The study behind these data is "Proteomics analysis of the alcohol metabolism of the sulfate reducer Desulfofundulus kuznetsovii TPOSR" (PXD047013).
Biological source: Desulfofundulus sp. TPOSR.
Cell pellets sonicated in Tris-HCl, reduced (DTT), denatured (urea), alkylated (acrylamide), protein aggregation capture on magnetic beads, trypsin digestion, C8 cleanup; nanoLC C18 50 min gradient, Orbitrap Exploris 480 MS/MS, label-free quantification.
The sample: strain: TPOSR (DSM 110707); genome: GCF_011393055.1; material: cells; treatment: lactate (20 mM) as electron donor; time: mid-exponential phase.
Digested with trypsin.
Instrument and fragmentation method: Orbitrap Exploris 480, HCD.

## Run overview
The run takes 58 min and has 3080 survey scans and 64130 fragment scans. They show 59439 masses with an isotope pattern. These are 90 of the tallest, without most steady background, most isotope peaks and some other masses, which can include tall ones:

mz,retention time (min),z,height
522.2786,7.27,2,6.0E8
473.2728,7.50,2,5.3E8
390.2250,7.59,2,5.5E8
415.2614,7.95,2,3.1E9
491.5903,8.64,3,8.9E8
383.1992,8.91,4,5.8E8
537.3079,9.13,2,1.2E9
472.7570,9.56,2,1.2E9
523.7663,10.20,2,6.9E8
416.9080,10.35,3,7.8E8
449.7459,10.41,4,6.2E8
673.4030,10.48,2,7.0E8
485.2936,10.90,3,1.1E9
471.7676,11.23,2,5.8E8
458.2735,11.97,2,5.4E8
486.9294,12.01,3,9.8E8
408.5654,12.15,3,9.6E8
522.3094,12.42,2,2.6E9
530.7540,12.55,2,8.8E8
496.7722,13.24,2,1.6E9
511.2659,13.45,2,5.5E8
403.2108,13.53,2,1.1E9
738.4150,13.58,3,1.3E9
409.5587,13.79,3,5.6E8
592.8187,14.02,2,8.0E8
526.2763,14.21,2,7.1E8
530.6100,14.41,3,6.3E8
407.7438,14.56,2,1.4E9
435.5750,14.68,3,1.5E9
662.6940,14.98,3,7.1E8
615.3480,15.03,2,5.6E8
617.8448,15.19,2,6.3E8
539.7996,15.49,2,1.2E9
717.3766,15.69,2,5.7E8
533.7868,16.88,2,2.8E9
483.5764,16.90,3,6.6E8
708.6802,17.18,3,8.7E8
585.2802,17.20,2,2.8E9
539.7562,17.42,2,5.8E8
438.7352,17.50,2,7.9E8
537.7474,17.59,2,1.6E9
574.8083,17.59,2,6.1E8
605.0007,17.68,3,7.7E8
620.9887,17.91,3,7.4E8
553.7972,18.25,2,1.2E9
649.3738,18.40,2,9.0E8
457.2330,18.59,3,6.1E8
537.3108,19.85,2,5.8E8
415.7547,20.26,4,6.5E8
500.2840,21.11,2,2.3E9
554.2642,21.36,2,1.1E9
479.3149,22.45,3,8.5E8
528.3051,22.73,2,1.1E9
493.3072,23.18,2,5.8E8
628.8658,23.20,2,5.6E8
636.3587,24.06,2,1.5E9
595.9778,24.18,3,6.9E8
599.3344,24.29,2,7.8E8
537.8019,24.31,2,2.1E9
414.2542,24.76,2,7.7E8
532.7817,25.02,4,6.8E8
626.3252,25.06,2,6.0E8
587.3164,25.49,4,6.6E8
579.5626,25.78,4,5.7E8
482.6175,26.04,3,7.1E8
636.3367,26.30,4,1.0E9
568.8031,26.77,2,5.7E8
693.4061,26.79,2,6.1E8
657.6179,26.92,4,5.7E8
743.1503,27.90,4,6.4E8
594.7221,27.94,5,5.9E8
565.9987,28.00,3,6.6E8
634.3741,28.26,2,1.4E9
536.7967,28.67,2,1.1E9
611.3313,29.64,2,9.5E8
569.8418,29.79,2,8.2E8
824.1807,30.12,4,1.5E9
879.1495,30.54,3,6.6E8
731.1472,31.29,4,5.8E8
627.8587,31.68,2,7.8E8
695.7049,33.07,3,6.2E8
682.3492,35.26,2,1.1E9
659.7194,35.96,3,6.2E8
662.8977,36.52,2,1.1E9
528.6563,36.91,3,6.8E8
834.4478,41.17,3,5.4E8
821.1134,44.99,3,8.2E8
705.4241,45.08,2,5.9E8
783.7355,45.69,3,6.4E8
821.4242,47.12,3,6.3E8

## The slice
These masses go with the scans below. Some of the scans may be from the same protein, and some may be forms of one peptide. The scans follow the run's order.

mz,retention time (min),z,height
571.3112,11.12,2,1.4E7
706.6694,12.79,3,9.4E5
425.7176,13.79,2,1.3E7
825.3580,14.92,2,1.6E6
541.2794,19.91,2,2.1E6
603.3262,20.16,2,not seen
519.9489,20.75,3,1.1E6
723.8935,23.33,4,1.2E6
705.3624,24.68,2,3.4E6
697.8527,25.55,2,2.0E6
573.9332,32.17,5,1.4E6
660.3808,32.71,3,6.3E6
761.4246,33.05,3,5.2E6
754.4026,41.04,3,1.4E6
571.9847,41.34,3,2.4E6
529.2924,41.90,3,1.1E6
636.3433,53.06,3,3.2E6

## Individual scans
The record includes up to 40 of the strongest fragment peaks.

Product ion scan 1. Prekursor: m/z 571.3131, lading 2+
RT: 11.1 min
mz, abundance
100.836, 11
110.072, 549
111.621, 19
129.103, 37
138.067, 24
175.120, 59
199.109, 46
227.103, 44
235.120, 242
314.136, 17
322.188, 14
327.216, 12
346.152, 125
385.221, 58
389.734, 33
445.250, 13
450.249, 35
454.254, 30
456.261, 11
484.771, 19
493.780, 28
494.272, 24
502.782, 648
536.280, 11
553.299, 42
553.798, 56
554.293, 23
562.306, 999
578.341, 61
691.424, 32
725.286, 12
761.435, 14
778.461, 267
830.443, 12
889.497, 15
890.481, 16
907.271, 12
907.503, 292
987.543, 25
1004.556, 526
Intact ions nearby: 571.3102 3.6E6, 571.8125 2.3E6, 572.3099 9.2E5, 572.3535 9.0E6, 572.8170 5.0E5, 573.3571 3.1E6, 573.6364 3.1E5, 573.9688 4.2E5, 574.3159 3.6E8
Matched peaks:
y1	175.120
y2	322.188
y3	450.249
y4	578.341
y5	691.424
y6	778.461
y6 2+	389.734
y7	907.503
y7 2+	454.254
y8	1004.556
y8 2+	502.782
b2	235.120
y6-NH3	761.435
y7-H2O	889.497
y7-NH3	890.481
y7-H2O 2+	445.250
y8-H2O 2+	493.780
y8-NH3 2+	494.272
b3-H2O	346.152
precursor-H2O 2+	562.306
int. PE-CO	199.109
int. PE	227.103
int. PES	314.136
H immonium	110.072
Candidate peptides:
  HPESLKQFR - confident, 99%
Protein: CO-methylating acetyl-CoA synthase corrinoid iron-sulfur protein small subunit /acetyl-CoA decarbonylase/synthase delta subunit (SAMN02745219_00977, A0A1M6DMW6, Desulfofundulus thermosubterraneus)

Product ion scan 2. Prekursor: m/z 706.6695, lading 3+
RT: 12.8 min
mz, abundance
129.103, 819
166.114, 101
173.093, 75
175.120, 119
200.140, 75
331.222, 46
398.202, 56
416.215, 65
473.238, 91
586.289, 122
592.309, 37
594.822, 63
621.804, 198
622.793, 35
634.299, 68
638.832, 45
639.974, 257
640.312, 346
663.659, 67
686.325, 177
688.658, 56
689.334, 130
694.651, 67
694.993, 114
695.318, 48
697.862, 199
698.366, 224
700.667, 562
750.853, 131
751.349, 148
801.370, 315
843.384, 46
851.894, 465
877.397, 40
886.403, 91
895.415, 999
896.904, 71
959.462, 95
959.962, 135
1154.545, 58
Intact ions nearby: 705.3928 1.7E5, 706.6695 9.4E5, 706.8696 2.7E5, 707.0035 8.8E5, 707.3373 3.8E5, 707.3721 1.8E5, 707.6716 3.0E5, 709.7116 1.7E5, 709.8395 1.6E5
Matched peaks:
y1	175.120
y2	331.222
y2 2+	166.114
y7 2+	473.238
y9 2+	586.289
y10 2+	621.804
y11 2+	686.325
y12 2+	750.853
y13 2+	801.370
y14 2+	851.894
y15 2+	895.415
y16 2+	959.462
y16 3+	639.974
y17 3+	663.659
b4	416.215
y9-NH3	1154.545
y14-NH3 2+	843.384
y15-H2O 2+	886.403
b4-H2O	398.202
a2	173.093
precursor-H2O 3+	700.667
int. AK	200.140
y16 3+ isotope	640.312
y12 2+ isotope	751.349
y16 2+ isotope	959.962
Candidate peptides:
  EAKSTTEEAPEWGNQERR - confident, 99%
Protein: CO-methylating acetyl-CoA synthase corrinoid iron-sulfur protein small subunit /acetyl-CoA decarbonylase/synthase delta subunit (SAMN02745219_00977, A0A1M6DMW6, Desulfofundulus thermosubterraneus)

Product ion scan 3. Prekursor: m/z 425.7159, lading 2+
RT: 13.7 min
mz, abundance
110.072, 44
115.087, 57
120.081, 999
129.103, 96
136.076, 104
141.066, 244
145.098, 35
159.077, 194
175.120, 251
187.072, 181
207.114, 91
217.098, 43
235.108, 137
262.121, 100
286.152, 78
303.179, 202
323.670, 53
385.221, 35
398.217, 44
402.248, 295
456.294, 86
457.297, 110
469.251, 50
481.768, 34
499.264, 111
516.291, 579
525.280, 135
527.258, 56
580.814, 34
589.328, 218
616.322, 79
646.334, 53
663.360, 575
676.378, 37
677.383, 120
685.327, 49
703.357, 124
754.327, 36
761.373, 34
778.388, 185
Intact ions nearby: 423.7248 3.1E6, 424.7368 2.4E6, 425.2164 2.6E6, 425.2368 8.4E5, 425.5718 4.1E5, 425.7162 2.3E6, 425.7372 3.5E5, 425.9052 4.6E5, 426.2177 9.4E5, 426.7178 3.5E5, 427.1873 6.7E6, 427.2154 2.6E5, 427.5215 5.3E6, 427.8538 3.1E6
Matched peaks:
y4	398.217
y5	469.251
y6	616.322
y7	703.357
b2	235.108
y1-H2O	129.103
b2-H2O	217.098
a2	207.114
H immonium	110.072
F immonium	120.081
Candidate peptides:
  FSFAHGGK - fairly confident, 90%
Protein: DUF763 domain-containing protein (SAMN02745219_01646, A0A1M6G6A5, Desulfofundulus thermosubterraneus)
Likely interfering peptide: ADFNVQR/2 at m/z 425.21, with y1 175.120, b2 187.072, y2 303.179, y3 402.248, y4 516.291, y5 663.360, y6 778.388

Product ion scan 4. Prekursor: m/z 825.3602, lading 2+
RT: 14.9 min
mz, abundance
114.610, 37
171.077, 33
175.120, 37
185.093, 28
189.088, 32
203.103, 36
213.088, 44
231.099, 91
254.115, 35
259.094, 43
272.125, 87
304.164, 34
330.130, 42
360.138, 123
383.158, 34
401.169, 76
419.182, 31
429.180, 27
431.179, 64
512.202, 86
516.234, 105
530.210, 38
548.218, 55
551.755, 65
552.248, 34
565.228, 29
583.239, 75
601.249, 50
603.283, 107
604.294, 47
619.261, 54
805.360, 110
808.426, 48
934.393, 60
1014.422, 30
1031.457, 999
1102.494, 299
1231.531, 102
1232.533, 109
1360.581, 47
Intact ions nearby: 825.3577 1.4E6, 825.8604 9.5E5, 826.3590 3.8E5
Matched peaks:
y1	175.120
y2	304.164
y5	603.283
y6	805.360
y7	934.393
y8	1031.457
y8 2+	516.234
y9	1102.494
y9 2+	551.755
y10	1231.531
y11	1360.581
b2	189.088
b4	419.182
b5	548.218
b6	619.261
y8-NH3	1014.422
b2-H2O	171.077
b3-H2O	272.125
b4-H2O	401.169
b5-H2O	530.210
b6-H2O	601.249
int. TT-H2O	185.093
int. TT	203.103
int. TE-H2O	213.088
int. TE	231.099
int. EE	259.094
int. EEA	330.130
int. PEW[Oxidation]	429.180
int. TEEA	431.179
y10 isotope	1232.533
Candidate peptides:
  STTEEAPEW[Oxidation]GNQER - fairly confident, 90%
Protein: CO-methylating acetyl-CoA synthase corrinoid iron-sulfur protein small subunit /acetyl-CoA decarbonylase/synthase delta subunit (SAMN02745219_00977, A0A1M6DMW6, Desulfofundulus thermosubterraneus)

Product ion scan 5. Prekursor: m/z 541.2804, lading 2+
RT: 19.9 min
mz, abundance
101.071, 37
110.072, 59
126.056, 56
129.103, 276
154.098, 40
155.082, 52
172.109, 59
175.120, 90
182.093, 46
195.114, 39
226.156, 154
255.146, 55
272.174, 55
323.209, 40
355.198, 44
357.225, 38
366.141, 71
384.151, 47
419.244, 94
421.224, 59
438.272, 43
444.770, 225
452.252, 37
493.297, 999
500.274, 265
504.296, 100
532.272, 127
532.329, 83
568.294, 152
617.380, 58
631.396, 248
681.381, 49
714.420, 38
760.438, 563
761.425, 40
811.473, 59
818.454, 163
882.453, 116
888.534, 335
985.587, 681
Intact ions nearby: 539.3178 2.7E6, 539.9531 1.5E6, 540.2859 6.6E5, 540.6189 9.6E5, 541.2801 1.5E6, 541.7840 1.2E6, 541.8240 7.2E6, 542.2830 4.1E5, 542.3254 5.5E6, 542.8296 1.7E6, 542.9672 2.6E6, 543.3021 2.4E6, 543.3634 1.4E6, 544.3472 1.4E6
Matched peaks:
y1	175.120
y3	421.224
y4	568.294
y5	681.381
y8	882.453
y3-CH4SO	357.225
y4-CH4SO	504.296
y5-CH4SO	617.380
y8-CH4SO	818.454
b2-H2O	182.093
b5-NH3	384.151
a1	101.071
a2	172.109
precursor-H2O 2+	532.272
Candidate peptides:
  QAGGSLFVM[Oxidation]R - fairly confident, 90%
Protein: CO-methylating acetyl-CoA synthase corrinoid iron-sulfur protein small subunit /acetyl-CoA decarbonylase/synthase delta subunit (SAMN02745219_00977, A0A1M6DMW6, Desulfofundulus thermosubterraneus)

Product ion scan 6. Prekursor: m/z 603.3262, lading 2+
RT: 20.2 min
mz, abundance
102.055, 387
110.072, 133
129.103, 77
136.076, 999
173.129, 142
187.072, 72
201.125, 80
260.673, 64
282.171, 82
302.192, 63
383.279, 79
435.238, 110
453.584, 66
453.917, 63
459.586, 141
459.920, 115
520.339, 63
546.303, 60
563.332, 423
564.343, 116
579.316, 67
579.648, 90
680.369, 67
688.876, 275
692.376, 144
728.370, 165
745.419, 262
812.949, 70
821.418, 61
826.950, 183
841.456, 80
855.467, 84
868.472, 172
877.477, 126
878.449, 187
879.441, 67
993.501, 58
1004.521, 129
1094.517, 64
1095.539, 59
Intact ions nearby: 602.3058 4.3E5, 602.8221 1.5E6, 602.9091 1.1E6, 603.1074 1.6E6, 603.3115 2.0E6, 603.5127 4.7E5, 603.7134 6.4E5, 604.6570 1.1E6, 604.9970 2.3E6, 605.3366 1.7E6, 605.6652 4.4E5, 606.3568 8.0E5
Matched peaks:
y7	728.370
y8	841.456
y9	1004.521
b2	201.125
a2	173.129
E immonium	102.055
Y immonium	136.076
Candidate peptides:
  TVYIGNPEGVR picked at isotope +1 - tentative, 60%
Protein: IS200/IS605 family element transposase accessory protein TnpB (GFC01_06375, A0A6N7IQU0, Desulfofundulus thermobenzoicus), if the peptide is right

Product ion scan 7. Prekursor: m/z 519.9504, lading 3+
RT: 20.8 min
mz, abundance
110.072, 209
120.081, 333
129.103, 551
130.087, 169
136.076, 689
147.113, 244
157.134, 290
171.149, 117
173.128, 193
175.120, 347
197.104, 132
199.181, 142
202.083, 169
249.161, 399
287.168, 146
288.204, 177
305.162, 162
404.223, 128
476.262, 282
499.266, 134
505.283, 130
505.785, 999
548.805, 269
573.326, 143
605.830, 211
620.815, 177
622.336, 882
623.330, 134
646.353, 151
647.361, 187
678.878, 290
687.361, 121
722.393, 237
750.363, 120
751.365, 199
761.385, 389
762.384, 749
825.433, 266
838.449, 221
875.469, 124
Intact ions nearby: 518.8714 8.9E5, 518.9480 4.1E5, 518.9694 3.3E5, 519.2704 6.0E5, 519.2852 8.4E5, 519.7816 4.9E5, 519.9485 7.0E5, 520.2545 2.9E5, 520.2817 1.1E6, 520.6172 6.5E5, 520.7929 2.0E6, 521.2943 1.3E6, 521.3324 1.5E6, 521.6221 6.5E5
Matched peaks:
y1	147.113
y5	573.326
y5 2+	287.168
y8 2+	499.266
y9 2+	548.805
y10 2+	622.336
y11 2+	678.878
y12 2+	722.393
b3	202.083
y1-H2O	129.103
y1-NH3	130.087
H immonium	110.072
F immonium	120.081
Candidate peptides:
  GGSLFVMRHPESLK - confident, 99%
Protein: CO-methylating acetyl-CoA synthase corrinoid iron-sulfur protein small subunit /acetyl-CoA decarbonylase/synthase delta subunit (SAMN02745219_00977, A0A1M6DMW6, Desulfofundulus thermosubterraneus)

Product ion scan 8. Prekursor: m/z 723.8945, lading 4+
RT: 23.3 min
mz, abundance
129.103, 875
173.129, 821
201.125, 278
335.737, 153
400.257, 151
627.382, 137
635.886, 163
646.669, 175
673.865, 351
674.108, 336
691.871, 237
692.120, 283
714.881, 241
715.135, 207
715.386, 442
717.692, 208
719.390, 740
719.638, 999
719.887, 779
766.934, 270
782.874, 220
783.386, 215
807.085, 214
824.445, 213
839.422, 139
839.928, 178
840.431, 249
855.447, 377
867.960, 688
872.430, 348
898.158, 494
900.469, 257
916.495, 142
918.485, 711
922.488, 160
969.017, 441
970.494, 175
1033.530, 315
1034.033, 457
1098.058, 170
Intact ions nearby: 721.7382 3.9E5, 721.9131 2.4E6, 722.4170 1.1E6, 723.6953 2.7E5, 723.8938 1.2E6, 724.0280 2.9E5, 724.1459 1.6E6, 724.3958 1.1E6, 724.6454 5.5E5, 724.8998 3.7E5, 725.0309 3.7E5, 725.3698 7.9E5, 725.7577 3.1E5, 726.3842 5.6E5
Matched peaks: -
Candidate peptides: no confident match

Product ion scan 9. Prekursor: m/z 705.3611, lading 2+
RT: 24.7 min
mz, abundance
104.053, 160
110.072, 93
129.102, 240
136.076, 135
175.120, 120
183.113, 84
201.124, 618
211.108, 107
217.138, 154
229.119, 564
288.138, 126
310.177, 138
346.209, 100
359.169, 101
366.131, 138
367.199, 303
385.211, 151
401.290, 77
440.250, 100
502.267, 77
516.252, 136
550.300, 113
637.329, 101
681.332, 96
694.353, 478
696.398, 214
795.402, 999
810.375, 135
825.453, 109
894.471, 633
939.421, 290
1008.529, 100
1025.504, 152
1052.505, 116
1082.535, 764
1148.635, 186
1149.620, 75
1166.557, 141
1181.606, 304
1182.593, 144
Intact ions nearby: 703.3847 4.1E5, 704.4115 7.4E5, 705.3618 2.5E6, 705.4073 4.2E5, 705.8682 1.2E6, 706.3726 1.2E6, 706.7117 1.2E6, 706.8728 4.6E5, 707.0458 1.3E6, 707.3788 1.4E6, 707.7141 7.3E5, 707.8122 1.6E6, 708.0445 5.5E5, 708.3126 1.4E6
Matched peaks:
y3	346.209
y5	550.300
y6	637.329
y7	694.353
y8	795.402
y9	894.471
y10	1025.504
y11	1082.535
y12	1181.606
b2	229.119
b4	385.211
b5	516.252
y1-H2O	129.102
b2-H2O	211.108
b3-H2O	310.177
b4-H2O	367.199
a2	201.124
int. VGM	288.138
M immonium	104.053
Candidate peptides:
  EVVGMVTGSGFQAK - confident, 99%
Protein: DUF458 domain-containing protein (SAMN02745219_03241, A0A1M6LTY2, Desulfofundulus thermosubterraneus)

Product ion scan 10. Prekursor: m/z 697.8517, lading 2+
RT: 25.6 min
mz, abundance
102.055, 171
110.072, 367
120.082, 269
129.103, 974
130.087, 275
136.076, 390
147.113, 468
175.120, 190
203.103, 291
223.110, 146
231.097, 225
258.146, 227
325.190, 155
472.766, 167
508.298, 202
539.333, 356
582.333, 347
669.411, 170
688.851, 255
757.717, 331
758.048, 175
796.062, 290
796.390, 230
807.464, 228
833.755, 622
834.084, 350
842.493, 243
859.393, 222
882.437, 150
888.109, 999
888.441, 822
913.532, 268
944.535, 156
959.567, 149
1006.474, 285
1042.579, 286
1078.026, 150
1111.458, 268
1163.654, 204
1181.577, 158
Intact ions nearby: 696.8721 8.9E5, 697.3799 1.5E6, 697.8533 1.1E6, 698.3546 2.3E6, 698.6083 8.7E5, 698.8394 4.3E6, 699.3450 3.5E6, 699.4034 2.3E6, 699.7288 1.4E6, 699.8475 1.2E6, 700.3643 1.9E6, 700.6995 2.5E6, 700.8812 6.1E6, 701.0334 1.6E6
Matched peaks:
y1	147.113
y7	807.464
y8	944.535
y8 2+	472.766
b8	859.393
b9	1006.474
y1-H2O	129.103
y1-NH3	130.087
y2-H2O	258.146
precursor-H2O 2+	688.851
E immonium	102.055
H immonium	110.072
F immonium	120.082
Y immonium	136.076
Candidate peptides:
  ATYDHSIAFLEK - fairly confident, 90%
Protein: DUF763 domain-containing protein (SAMN02745219_01646, A0A1M6G6A5, Desulfofundulus thermosubterraneus)

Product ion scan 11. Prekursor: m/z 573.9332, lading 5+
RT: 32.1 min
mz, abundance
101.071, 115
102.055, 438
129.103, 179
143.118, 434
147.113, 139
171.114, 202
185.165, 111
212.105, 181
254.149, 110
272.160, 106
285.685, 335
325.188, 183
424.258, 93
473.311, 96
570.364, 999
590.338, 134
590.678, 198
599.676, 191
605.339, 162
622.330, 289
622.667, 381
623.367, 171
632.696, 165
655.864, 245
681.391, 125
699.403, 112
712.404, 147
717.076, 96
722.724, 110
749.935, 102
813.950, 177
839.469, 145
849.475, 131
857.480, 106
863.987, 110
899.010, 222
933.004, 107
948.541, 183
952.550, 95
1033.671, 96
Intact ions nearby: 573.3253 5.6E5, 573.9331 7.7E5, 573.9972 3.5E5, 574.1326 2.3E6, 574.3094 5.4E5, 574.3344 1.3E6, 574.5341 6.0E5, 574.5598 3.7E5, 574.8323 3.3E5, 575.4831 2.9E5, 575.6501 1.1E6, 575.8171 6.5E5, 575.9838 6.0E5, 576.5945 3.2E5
Matched peaks:
y1	147.113
y4	473.311
y5	570.364
y5 2+	285.685
y6	699.403
y8	857.480
b2	171.114
b3	272.160
b15 2+	849.475
b16 2+	899.010
b16 3+	599.676
b17 2+	948.541
b17 3+	632.696
y1-H2O	129.103
y6-H2O	681.391
y8-H2O	839.469
y9-H2O	952.550
b3-H2O	254.149
a2	143.118
int. PN	212.105
int. PNI	325.188
int. PNIV	424.258
E immonium	102.055
Candidate peptides:
  AVTIAKERWTNKVAEVVLGTEPNIVK - fairly confident, 90%
Protein: CO-methylating acetyl-CoA synthase corrinoid iron-sulfur protein small subunit /acetyl-CoA decarbonylase/synthase delta subunit (SAMN02745219_00977, A0A1M6DMW6, Desulfofundulus thermosubterraneus)

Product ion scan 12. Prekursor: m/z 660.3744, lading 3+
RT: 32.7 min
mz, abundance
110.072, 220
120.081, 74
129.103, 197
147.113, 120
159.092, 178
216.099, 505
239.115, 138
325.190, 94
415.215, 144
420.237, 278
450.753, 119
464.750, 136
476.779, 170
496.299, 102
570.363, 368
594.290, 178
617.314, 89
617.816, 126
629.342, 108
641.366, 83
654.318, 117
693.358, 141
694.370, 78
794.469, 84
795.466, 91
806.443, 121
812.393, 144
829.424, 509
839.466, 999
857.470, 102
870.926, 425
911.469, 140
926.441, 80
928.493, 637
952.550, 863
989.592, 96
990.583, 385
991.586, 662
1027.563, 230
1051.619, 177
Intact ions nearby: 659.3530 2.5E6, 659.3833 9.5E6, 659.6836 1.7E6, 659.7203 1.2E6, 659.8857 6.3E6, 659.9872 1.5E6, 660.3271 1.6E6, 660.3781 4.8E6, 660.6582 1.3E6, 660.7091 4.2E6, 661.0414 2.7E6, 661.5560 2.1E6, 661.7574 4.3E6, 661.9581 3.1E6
Matched peaks:
y1	147.113
y5	570.363
y8	839.466
y8 2+	420.237
y9	952.550
y9 2+	476.779
y10	1051.619
b5	629.342
b7	829.424
b7 2+	415.215
b8	928.493
b8 2+	464.750
b9	1027.563
y1-H2O	129.103
b7-NH3	812.393
b8-NH3	911.469
int. TN	216.099
int. PNI	325.190
W immonium	159.092
Candidate peptides:
  WTNKVAEVVLGT[Dehydrated]EPNIVK - doubtful, 25%
  WTNKVAEVVLGTE[Dehydrated]PNIVK - doubtful, 15%
Localization is not certain.
Protein: CO-methylating acetyl-CoA synthase corrinoid iron-sulfur protein small subunit /acetyl-CoA decarbonylase/synthase delta subunit (SAMN02745219_00977, A0A1M6DMW6, Desulfofundulus thermosubterraneus), if the peptide is right

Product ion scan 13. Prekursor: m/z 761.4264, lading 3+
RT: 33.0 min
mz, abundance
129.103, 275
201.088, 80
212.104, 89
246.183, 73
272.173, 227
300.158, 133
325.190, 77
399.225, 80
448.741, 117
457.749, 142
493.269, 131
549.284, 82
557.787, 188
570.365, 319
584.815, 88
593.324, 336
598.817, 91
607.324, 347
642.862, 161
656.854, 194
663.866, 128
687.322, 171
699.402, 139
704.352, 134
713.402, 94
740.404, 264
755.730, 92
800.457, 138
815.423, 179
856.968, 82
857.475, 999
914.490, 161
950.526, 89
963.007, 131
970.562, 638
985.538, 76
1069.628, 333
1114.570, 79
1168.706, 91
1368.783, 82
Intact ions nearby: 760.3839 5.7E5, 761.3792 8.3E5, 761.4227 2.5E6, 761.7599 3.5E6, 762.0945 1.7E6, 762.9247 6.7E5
Compared with scan 11, the neutral mass is about 583.37 Da lighter. The peaks in common include that scan's y5, y6 and y8. Shifted by that mass, divided by the ion's charge: scan 11's b15 2+ to 557.787 (b9 2+ here), b16 2+ to 607.324 (b10 2+ here), b17 2+ to 656.854 (b11 2+ here).
Matched peaks:
y2	246.183
y5	570.365
y6	699.402
y7	800.457
y8	857.475
y9	970.562
y10	1069.628
y11	1168.706
y13	1368.783
b5	687.322
b6	815.423
b7	914.490
b7 2+	457.749
b8	985.538
b8 2+	493.269
b9	1114.570
b9 2+	557.787
b10 2+	607.324
b11 2+	656.854
b12 2+	713.402
b15 2+	856.968
y1-H2O	129.103
b7-H2O 2+	448.741
b9-NH3 2+	549.284
b10-NH3 2+	598.817
int. AE	201.088
int. PN	212.104
int. VAE	300.158
int. PNI	325.190
int. VAEV	399.225
Candidate peptides:
  ERWTNKVAEVVLGTEPNIVK - confident, 99%
Protein: CO-methylating acetyl-CoA synthase corrinoid iron-sulfur protein small subunit /acetyl-CoA decarbonylase/synthase delta subunit (SAMN02745219_00977, A0A1M6DMW6, Desulfofundulus thermosubterraneus)

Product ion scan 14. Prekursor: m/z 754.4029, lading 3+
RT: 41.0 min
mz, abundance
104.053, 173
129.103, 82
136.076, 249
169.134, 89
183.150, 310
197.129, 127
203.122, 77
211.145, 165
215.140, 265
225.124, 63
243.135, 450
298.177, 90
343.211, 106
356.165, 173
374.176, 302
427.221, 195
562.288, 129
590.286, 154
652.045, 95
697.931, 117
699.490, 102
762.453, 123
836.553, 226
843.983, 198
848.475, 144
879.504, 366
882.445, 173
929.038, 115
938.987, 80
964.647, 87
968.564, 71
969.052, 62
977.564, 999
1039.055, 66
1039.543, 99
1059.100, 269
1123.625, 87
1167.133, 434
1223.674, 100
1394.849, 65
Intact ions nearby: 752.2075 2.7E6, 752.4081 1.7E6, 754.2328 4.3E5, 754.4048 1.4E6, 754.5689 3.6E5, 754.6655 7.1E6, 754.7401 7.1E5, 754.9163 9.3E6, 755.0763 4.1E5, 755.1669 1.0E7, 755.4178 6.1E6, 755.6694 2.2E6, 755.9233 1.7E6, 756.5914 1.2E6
Matched peaks:
y3	343.211
y16 2+	882.445
y17 2+	938.987
y19 2+	1039.055
Y immonium	136.076
Candidate peptides:
  ALSLLSELAYGTPPSFRDPAR - tentative, 60%
Protein: DUF763 domain-containing protein (SAMN02745219_01646, A0A1M6G6A5, Desulfofundulus thermosubterraneus), if the peptide is right

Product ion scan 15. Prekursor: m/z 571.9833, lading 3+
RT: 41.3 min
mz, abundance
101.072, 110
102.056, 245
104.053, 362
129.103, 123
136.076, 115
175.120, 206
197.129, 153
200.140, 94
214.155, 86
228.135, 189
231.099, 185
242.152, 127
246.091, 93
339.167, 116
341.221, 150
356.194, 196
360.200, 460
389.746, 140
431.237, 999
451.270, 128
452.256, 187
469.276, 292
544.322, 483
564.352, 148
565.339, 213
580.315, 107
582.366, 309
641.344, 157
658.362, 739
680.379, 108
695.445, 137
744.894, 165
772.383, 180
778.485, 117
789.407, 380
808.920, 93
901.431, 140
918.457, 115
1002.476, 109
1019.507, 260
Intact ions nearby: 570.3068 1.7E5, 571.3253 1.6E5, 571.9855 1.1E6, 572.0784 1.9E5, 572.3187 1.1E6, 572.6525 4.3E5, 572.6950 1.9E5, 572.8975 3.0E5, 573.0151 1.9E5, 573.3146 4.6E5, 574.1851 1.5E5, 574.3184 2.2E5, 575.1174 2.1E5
Matched peaks:
y1	175.120
y3	360.200
y4	431.237
y5	544.322
y6	658.362
y7	789.407
y8	918.457
y9	1019.507
b2	242.152
b3	356.194
b4	469.276
b5	582.366
b6	695.445
y6-NH3	641.344
y7-NH3	772.383
y8-NH3	901.431
y9-NH3	1002.476
b3-NH3	339.167
b4-H2O	451.270
b4-NH3	452.256
b5-H2O	564.352
b5-NH3	565.339
b7-H2O	778.485
a1	101.072
a2	214.155
int. LN-CO	200.140
int. LN	228.135
int. TE	231.099
int. MN	246.091
int. LNI	341.221
E immonium	102.056
M immonium	104.053
Candidate peptides:
  QLNILITEMNLAANR - confident, 99%
Protein: CO-methylating acetyl-CoA synthase corrinoid iron-sulfur protein small subunit /acetyl-CoA decarbonylase/synthase delta subunit (SAMN02745219_00977, A0A1M6DMW6, Desulfofundulus thermosubterraneus)

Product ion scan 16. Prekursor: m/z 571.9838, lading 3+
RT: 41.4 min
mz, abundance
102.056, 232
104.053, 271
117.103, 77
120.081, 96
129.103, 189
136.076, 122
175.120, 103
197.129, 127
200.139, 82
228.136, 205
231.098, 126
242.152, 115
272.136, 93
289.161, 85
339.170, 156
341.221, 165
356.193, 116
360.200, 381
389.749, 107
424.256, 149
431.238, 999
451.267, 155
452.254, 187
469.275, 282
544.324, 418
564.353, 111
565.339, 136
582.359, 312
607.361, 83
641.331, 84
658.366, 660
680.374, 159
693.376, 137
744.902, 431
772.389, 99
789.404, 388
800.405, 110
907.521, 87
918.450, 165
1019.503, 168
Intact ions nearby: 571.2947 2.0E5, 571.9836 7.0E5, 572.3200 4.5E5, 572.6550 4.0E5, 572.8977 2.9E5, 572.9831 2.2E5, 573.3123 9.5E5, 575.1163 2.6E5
Same precursor as scan 15 and at about the same time. The peaks in common include that scan's y1, y3, y4, y5, y6, y7, y8 and y9.
Matched peaks:
y1	175.120
y2	289.161
y3	360.200
y4	431.238
y5	544.324
y6	658.366
y7	789.404
y8	918.450
y9	1019.503
b2	242.152
b3	356.193
b4	469.275
b5	582.359
y2-NH3	272.136
y6-NH3	641.331
y7-NH3	772.389
b3-NH3	339.170
b4-H2O	451.267
b4-NH3	452.254
b5-H2O	564.353
b5-NH3	565.339
b8-H2O	907.521
int. LN-CO	200.139
int. LN	228.136
int. TE	231.098
int. LNI	341.221
E immonium	102.056
M immonium	104.053
Candidate peptides:
  QLNILITEMNLAANR - confident, 99%
Protein: CO-methylating acetyl-CoA synthase corrinoid iron-sulfur protein small subunit /acetyl-CoA decarbonylase/synthase delta subunit (SAMN02745219_00977, A0A1M6DMW6, Desulfofundulus thermosubterraneus)

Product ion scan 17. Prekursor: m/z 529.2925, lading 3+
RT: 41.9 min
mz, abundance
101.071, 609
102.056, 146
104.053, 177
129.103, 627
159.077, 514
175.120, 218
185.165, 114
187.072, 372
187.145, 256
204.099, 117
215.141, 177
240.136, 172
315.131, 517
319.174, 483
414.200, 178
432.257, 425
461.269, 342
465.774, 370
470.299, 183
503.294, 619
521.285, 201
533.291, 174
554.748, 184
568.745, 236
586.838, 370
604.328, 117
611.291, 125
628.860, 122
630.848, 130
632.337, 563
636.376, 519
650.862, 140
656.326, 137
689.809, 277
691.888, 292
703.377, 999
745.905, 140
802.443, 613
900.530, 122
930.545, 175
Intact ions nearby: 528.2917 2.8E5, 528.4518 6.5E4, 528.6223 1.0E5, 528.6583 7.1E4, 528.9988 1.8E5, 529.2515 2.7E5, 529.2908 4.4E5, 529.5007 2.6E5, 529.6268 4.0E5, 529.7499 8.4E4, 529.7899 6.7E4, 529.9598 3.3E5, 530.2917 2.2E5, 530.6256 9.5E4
Matched peaks:
y1	175.120
y3	319.174
y4	432.257
y5	503.294
y6	632.337
y7	703.377
y8	802.443
y9	930.545
y9 2+	465.774
y11 2+	586.838
y12 2+	636.376
b2	187.072
b3	315.131
b4	414.200
b6	656.326
y10-H2O 2+	521.285
y13-NH3 2+	691.888
b10-H2O 2+	533.291
a2	159.077
int. VLEK	470.299
Q immonium	101.071
E immonium	102.056
Candidate peptides:
  DAQVLEKVAEALSGR - confident, 99%
Protein: a variant or close relative of CO-methylating acetyl-CoA synthase corrinoid iron-sulfur protein small subunit /acetyl-CoA decarbonylase/synthase delta subunit (SAMN02745219_00977, A0A1M6DMW6, Desulfofundulus thermosubterraneus)

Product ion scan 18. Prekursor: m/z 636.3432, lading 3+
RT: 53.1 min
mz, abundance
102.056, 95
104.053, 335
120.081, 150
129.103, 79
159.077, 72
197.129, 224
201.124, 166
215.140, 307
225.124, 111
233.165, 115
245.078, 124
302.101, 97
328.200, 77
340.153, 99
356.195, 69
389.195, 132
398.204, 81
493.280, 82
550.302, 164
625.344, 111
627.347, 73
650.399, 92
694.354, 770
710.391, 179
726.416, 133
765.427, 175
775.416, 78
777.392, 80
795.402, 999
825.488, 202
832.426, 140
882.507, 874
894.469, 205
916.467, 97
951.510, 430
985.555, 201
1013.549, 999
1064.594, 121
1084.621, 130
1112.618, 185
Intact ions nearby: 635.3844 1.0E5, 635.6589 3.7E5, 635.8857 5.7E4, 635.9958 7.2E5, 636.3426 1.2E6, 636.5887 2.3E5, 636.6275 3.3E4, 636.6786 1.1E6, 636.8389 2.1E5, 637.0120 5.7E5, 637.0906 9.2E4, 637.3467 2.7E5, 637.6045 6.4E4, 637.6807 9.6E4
Relative to scan 9, the neutral mass is about 497.30 Da heavier. The peaks in common include that scan's y5, y7, y8 and y9. Shifted by that mass: that scan's b2 to 726.416 (b6 here), b4 to 882.507 (b8 here), b5 to 1013.549 (b9 here).
Matched peaks:
y4	493.280
y5	550.302
y7	694.354
y8	795.402
y8 2+	398.204
y9	894.469
b5	627.347
b6	726.416
b7	825.488
b8	882.507
b9	1013.549
b10	1112.618
y1-H2O	129.103
y3-H2O	328.200
y8-H2O	777.392
y8-H2O 2+	389.195
a2	201.124
a9	985.555
a10	1084.621
int. TG	159.077
E immonium	102.056
M immonium	104.053
F immonium	120.081
Candidate peptides:
  DLIREVVGMVTGSGFQAK - confident, 99%
Protein: DUF458 domain-containing protein (SAMN02745219_03241, A0A1M6LTY2, Desulfofundulus thermosubterraneus)

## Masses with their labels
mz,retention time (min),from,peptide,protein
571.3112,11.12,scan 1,HPESLKQFR,CO-methylating acetyl-CoA synthase corrinoid iron-sulfur protein small subunit /acetyl-CoA decarbonylase/synthase delta subunit (A0A1M6DMW6)
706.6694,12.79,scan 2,EAKSTTEEAPEWGNQERR,CO-methylating acetyl-CoA synthase corrinoid iron-sulfur protein small subunit /acetyl-CoA decarbonylase/synthase delta subunit (A0A1M6DMW6)
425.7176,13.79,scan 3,FSFAHGGK,DUF763 domain-containing protein (A0A1M6G6A5)
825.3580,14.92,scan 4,STTEEAPEW[Oxidation]GNQER,CO-methylating acetyl-CoA synthase corrinoid iron-sulfur protein small subunit /acetyl-CoA decarbonylase/synthase delta subunit (A0A1M6DMW6)
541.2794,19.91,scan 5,QAGGSLFVM[Oxidation]R,CO-methylating acetyl-CoA synthase corrinoid iron-sulfur protein small subunit /acetyl-CoA decarbonylase/synthase delta subunit (A0A1M6DMW6)
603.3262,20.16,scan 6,TVYIGNPEGVR picked at isotope +1 (uncertain),"IS200/IS605 family element transposase accessory protein TnpB (A0A6N7IQU0), if the peptide is right"
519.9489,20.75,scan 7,GGSLFVMRHPESLK,CO-methylating acetyl-CoA synthase corrinoid iron-sulfur protein small subunit /acetyl-CoA decarbonylase/synthase delta subunit (A0A1M6DMW6)
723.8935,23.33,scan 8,unlabelled,-
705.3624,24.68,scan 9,EVVGMVTGSGFQAK,DUF458 domain-containing protein (A0A1M6LTY2)
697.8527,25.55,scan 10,ATYDHSIAFLEK,DUF763 domain-containing protein (A0A1M6G6A5)
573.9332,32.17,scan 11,AVTIAKERWTNKVAEVVLGTEPNIVK,CO-methylating acetyl-CoA synthase corrinoid iron-sulfur protein small subunit /acetyl-CoA decarbonylase/synthase delta subunit (A0A1M6DMW6)
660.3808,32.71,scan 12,WTNKVAEVVLGT[Dehydrated]EPNIVK (only a guess),"CO-methylating acetyl-CoA synthase corrinoid iron-sulfur protein small subunit /acetyl-CoA decarbonylase/synthase delta subunit (A0A1M6DMW6), if the peptide is right"
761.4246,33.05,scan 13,ERWTNKVAEVVLGTEPNIVK,CO-methylating acetyl-CoA synthase corrinoid iron-sulfur protein small subunit /acetyl-CoA decarbonylase/synthase delta subunit (A0A1M6DMW6)
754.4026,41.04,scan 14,ALSLLSELAYGTPPSFRDPAR (uncertain),"DUF763 domain-containing protein (A0A1M6G6A5), if the peptide is right"
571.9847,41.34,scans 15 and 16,QLNILITEMNLAANR,CO-methylating acetyl-CoA synthase corrinoid iron-sulfur protein small subunit /acetyl-CoA decarbonylase/synthase delta subunit (A0A1M6DMW6)
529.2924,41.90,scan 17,DAQVLEKVAEALSGR,a variant or close relative of CO-methylating acetyl-CoA synthase corrinoid iron-sulfur protein small subunit /acetyl-CoA decarbonylase/synthase delta subunit (A0A1M6DMW6)
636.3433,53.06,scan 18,DLIREVVGMVTGSGFQAK,DUF458 domain-containing protein (A0A1M6LTY2)

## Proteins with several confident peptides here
- Scans 1, 2, 4, 5, 7, 11, 13, 15, 16 and 17: 9 peptides of CO-methylating acetyl-CoA synthase corrinoid iron-sulfur protein small subunit /acetyl-CoA decarbonylase/synthase delta subunit (SAMN02745219_00977, A0A1M6DMW6, Desulfofundulus thermosubterraneus) or of its close relatives. Scan 12 may belong here too.
- Scans 3 and 10: 2 peptides of DUF763 domain-containing protein (SAMN02745219_01646, A0A1M6G6A5, Desulfofundulus thermosubterraneus). These scans cover residues 308-315 and 325-336 of its 363 residues. Scan 14 may belong here too.
- Scans 9 and 18: 2 peptides of DUF458 domain-containing protein (SAMN02745219_03241, A0A1M6LTY2, Desulfofundulus thermosubterraneus). These scans cover residues 122-139 of its 156 residues.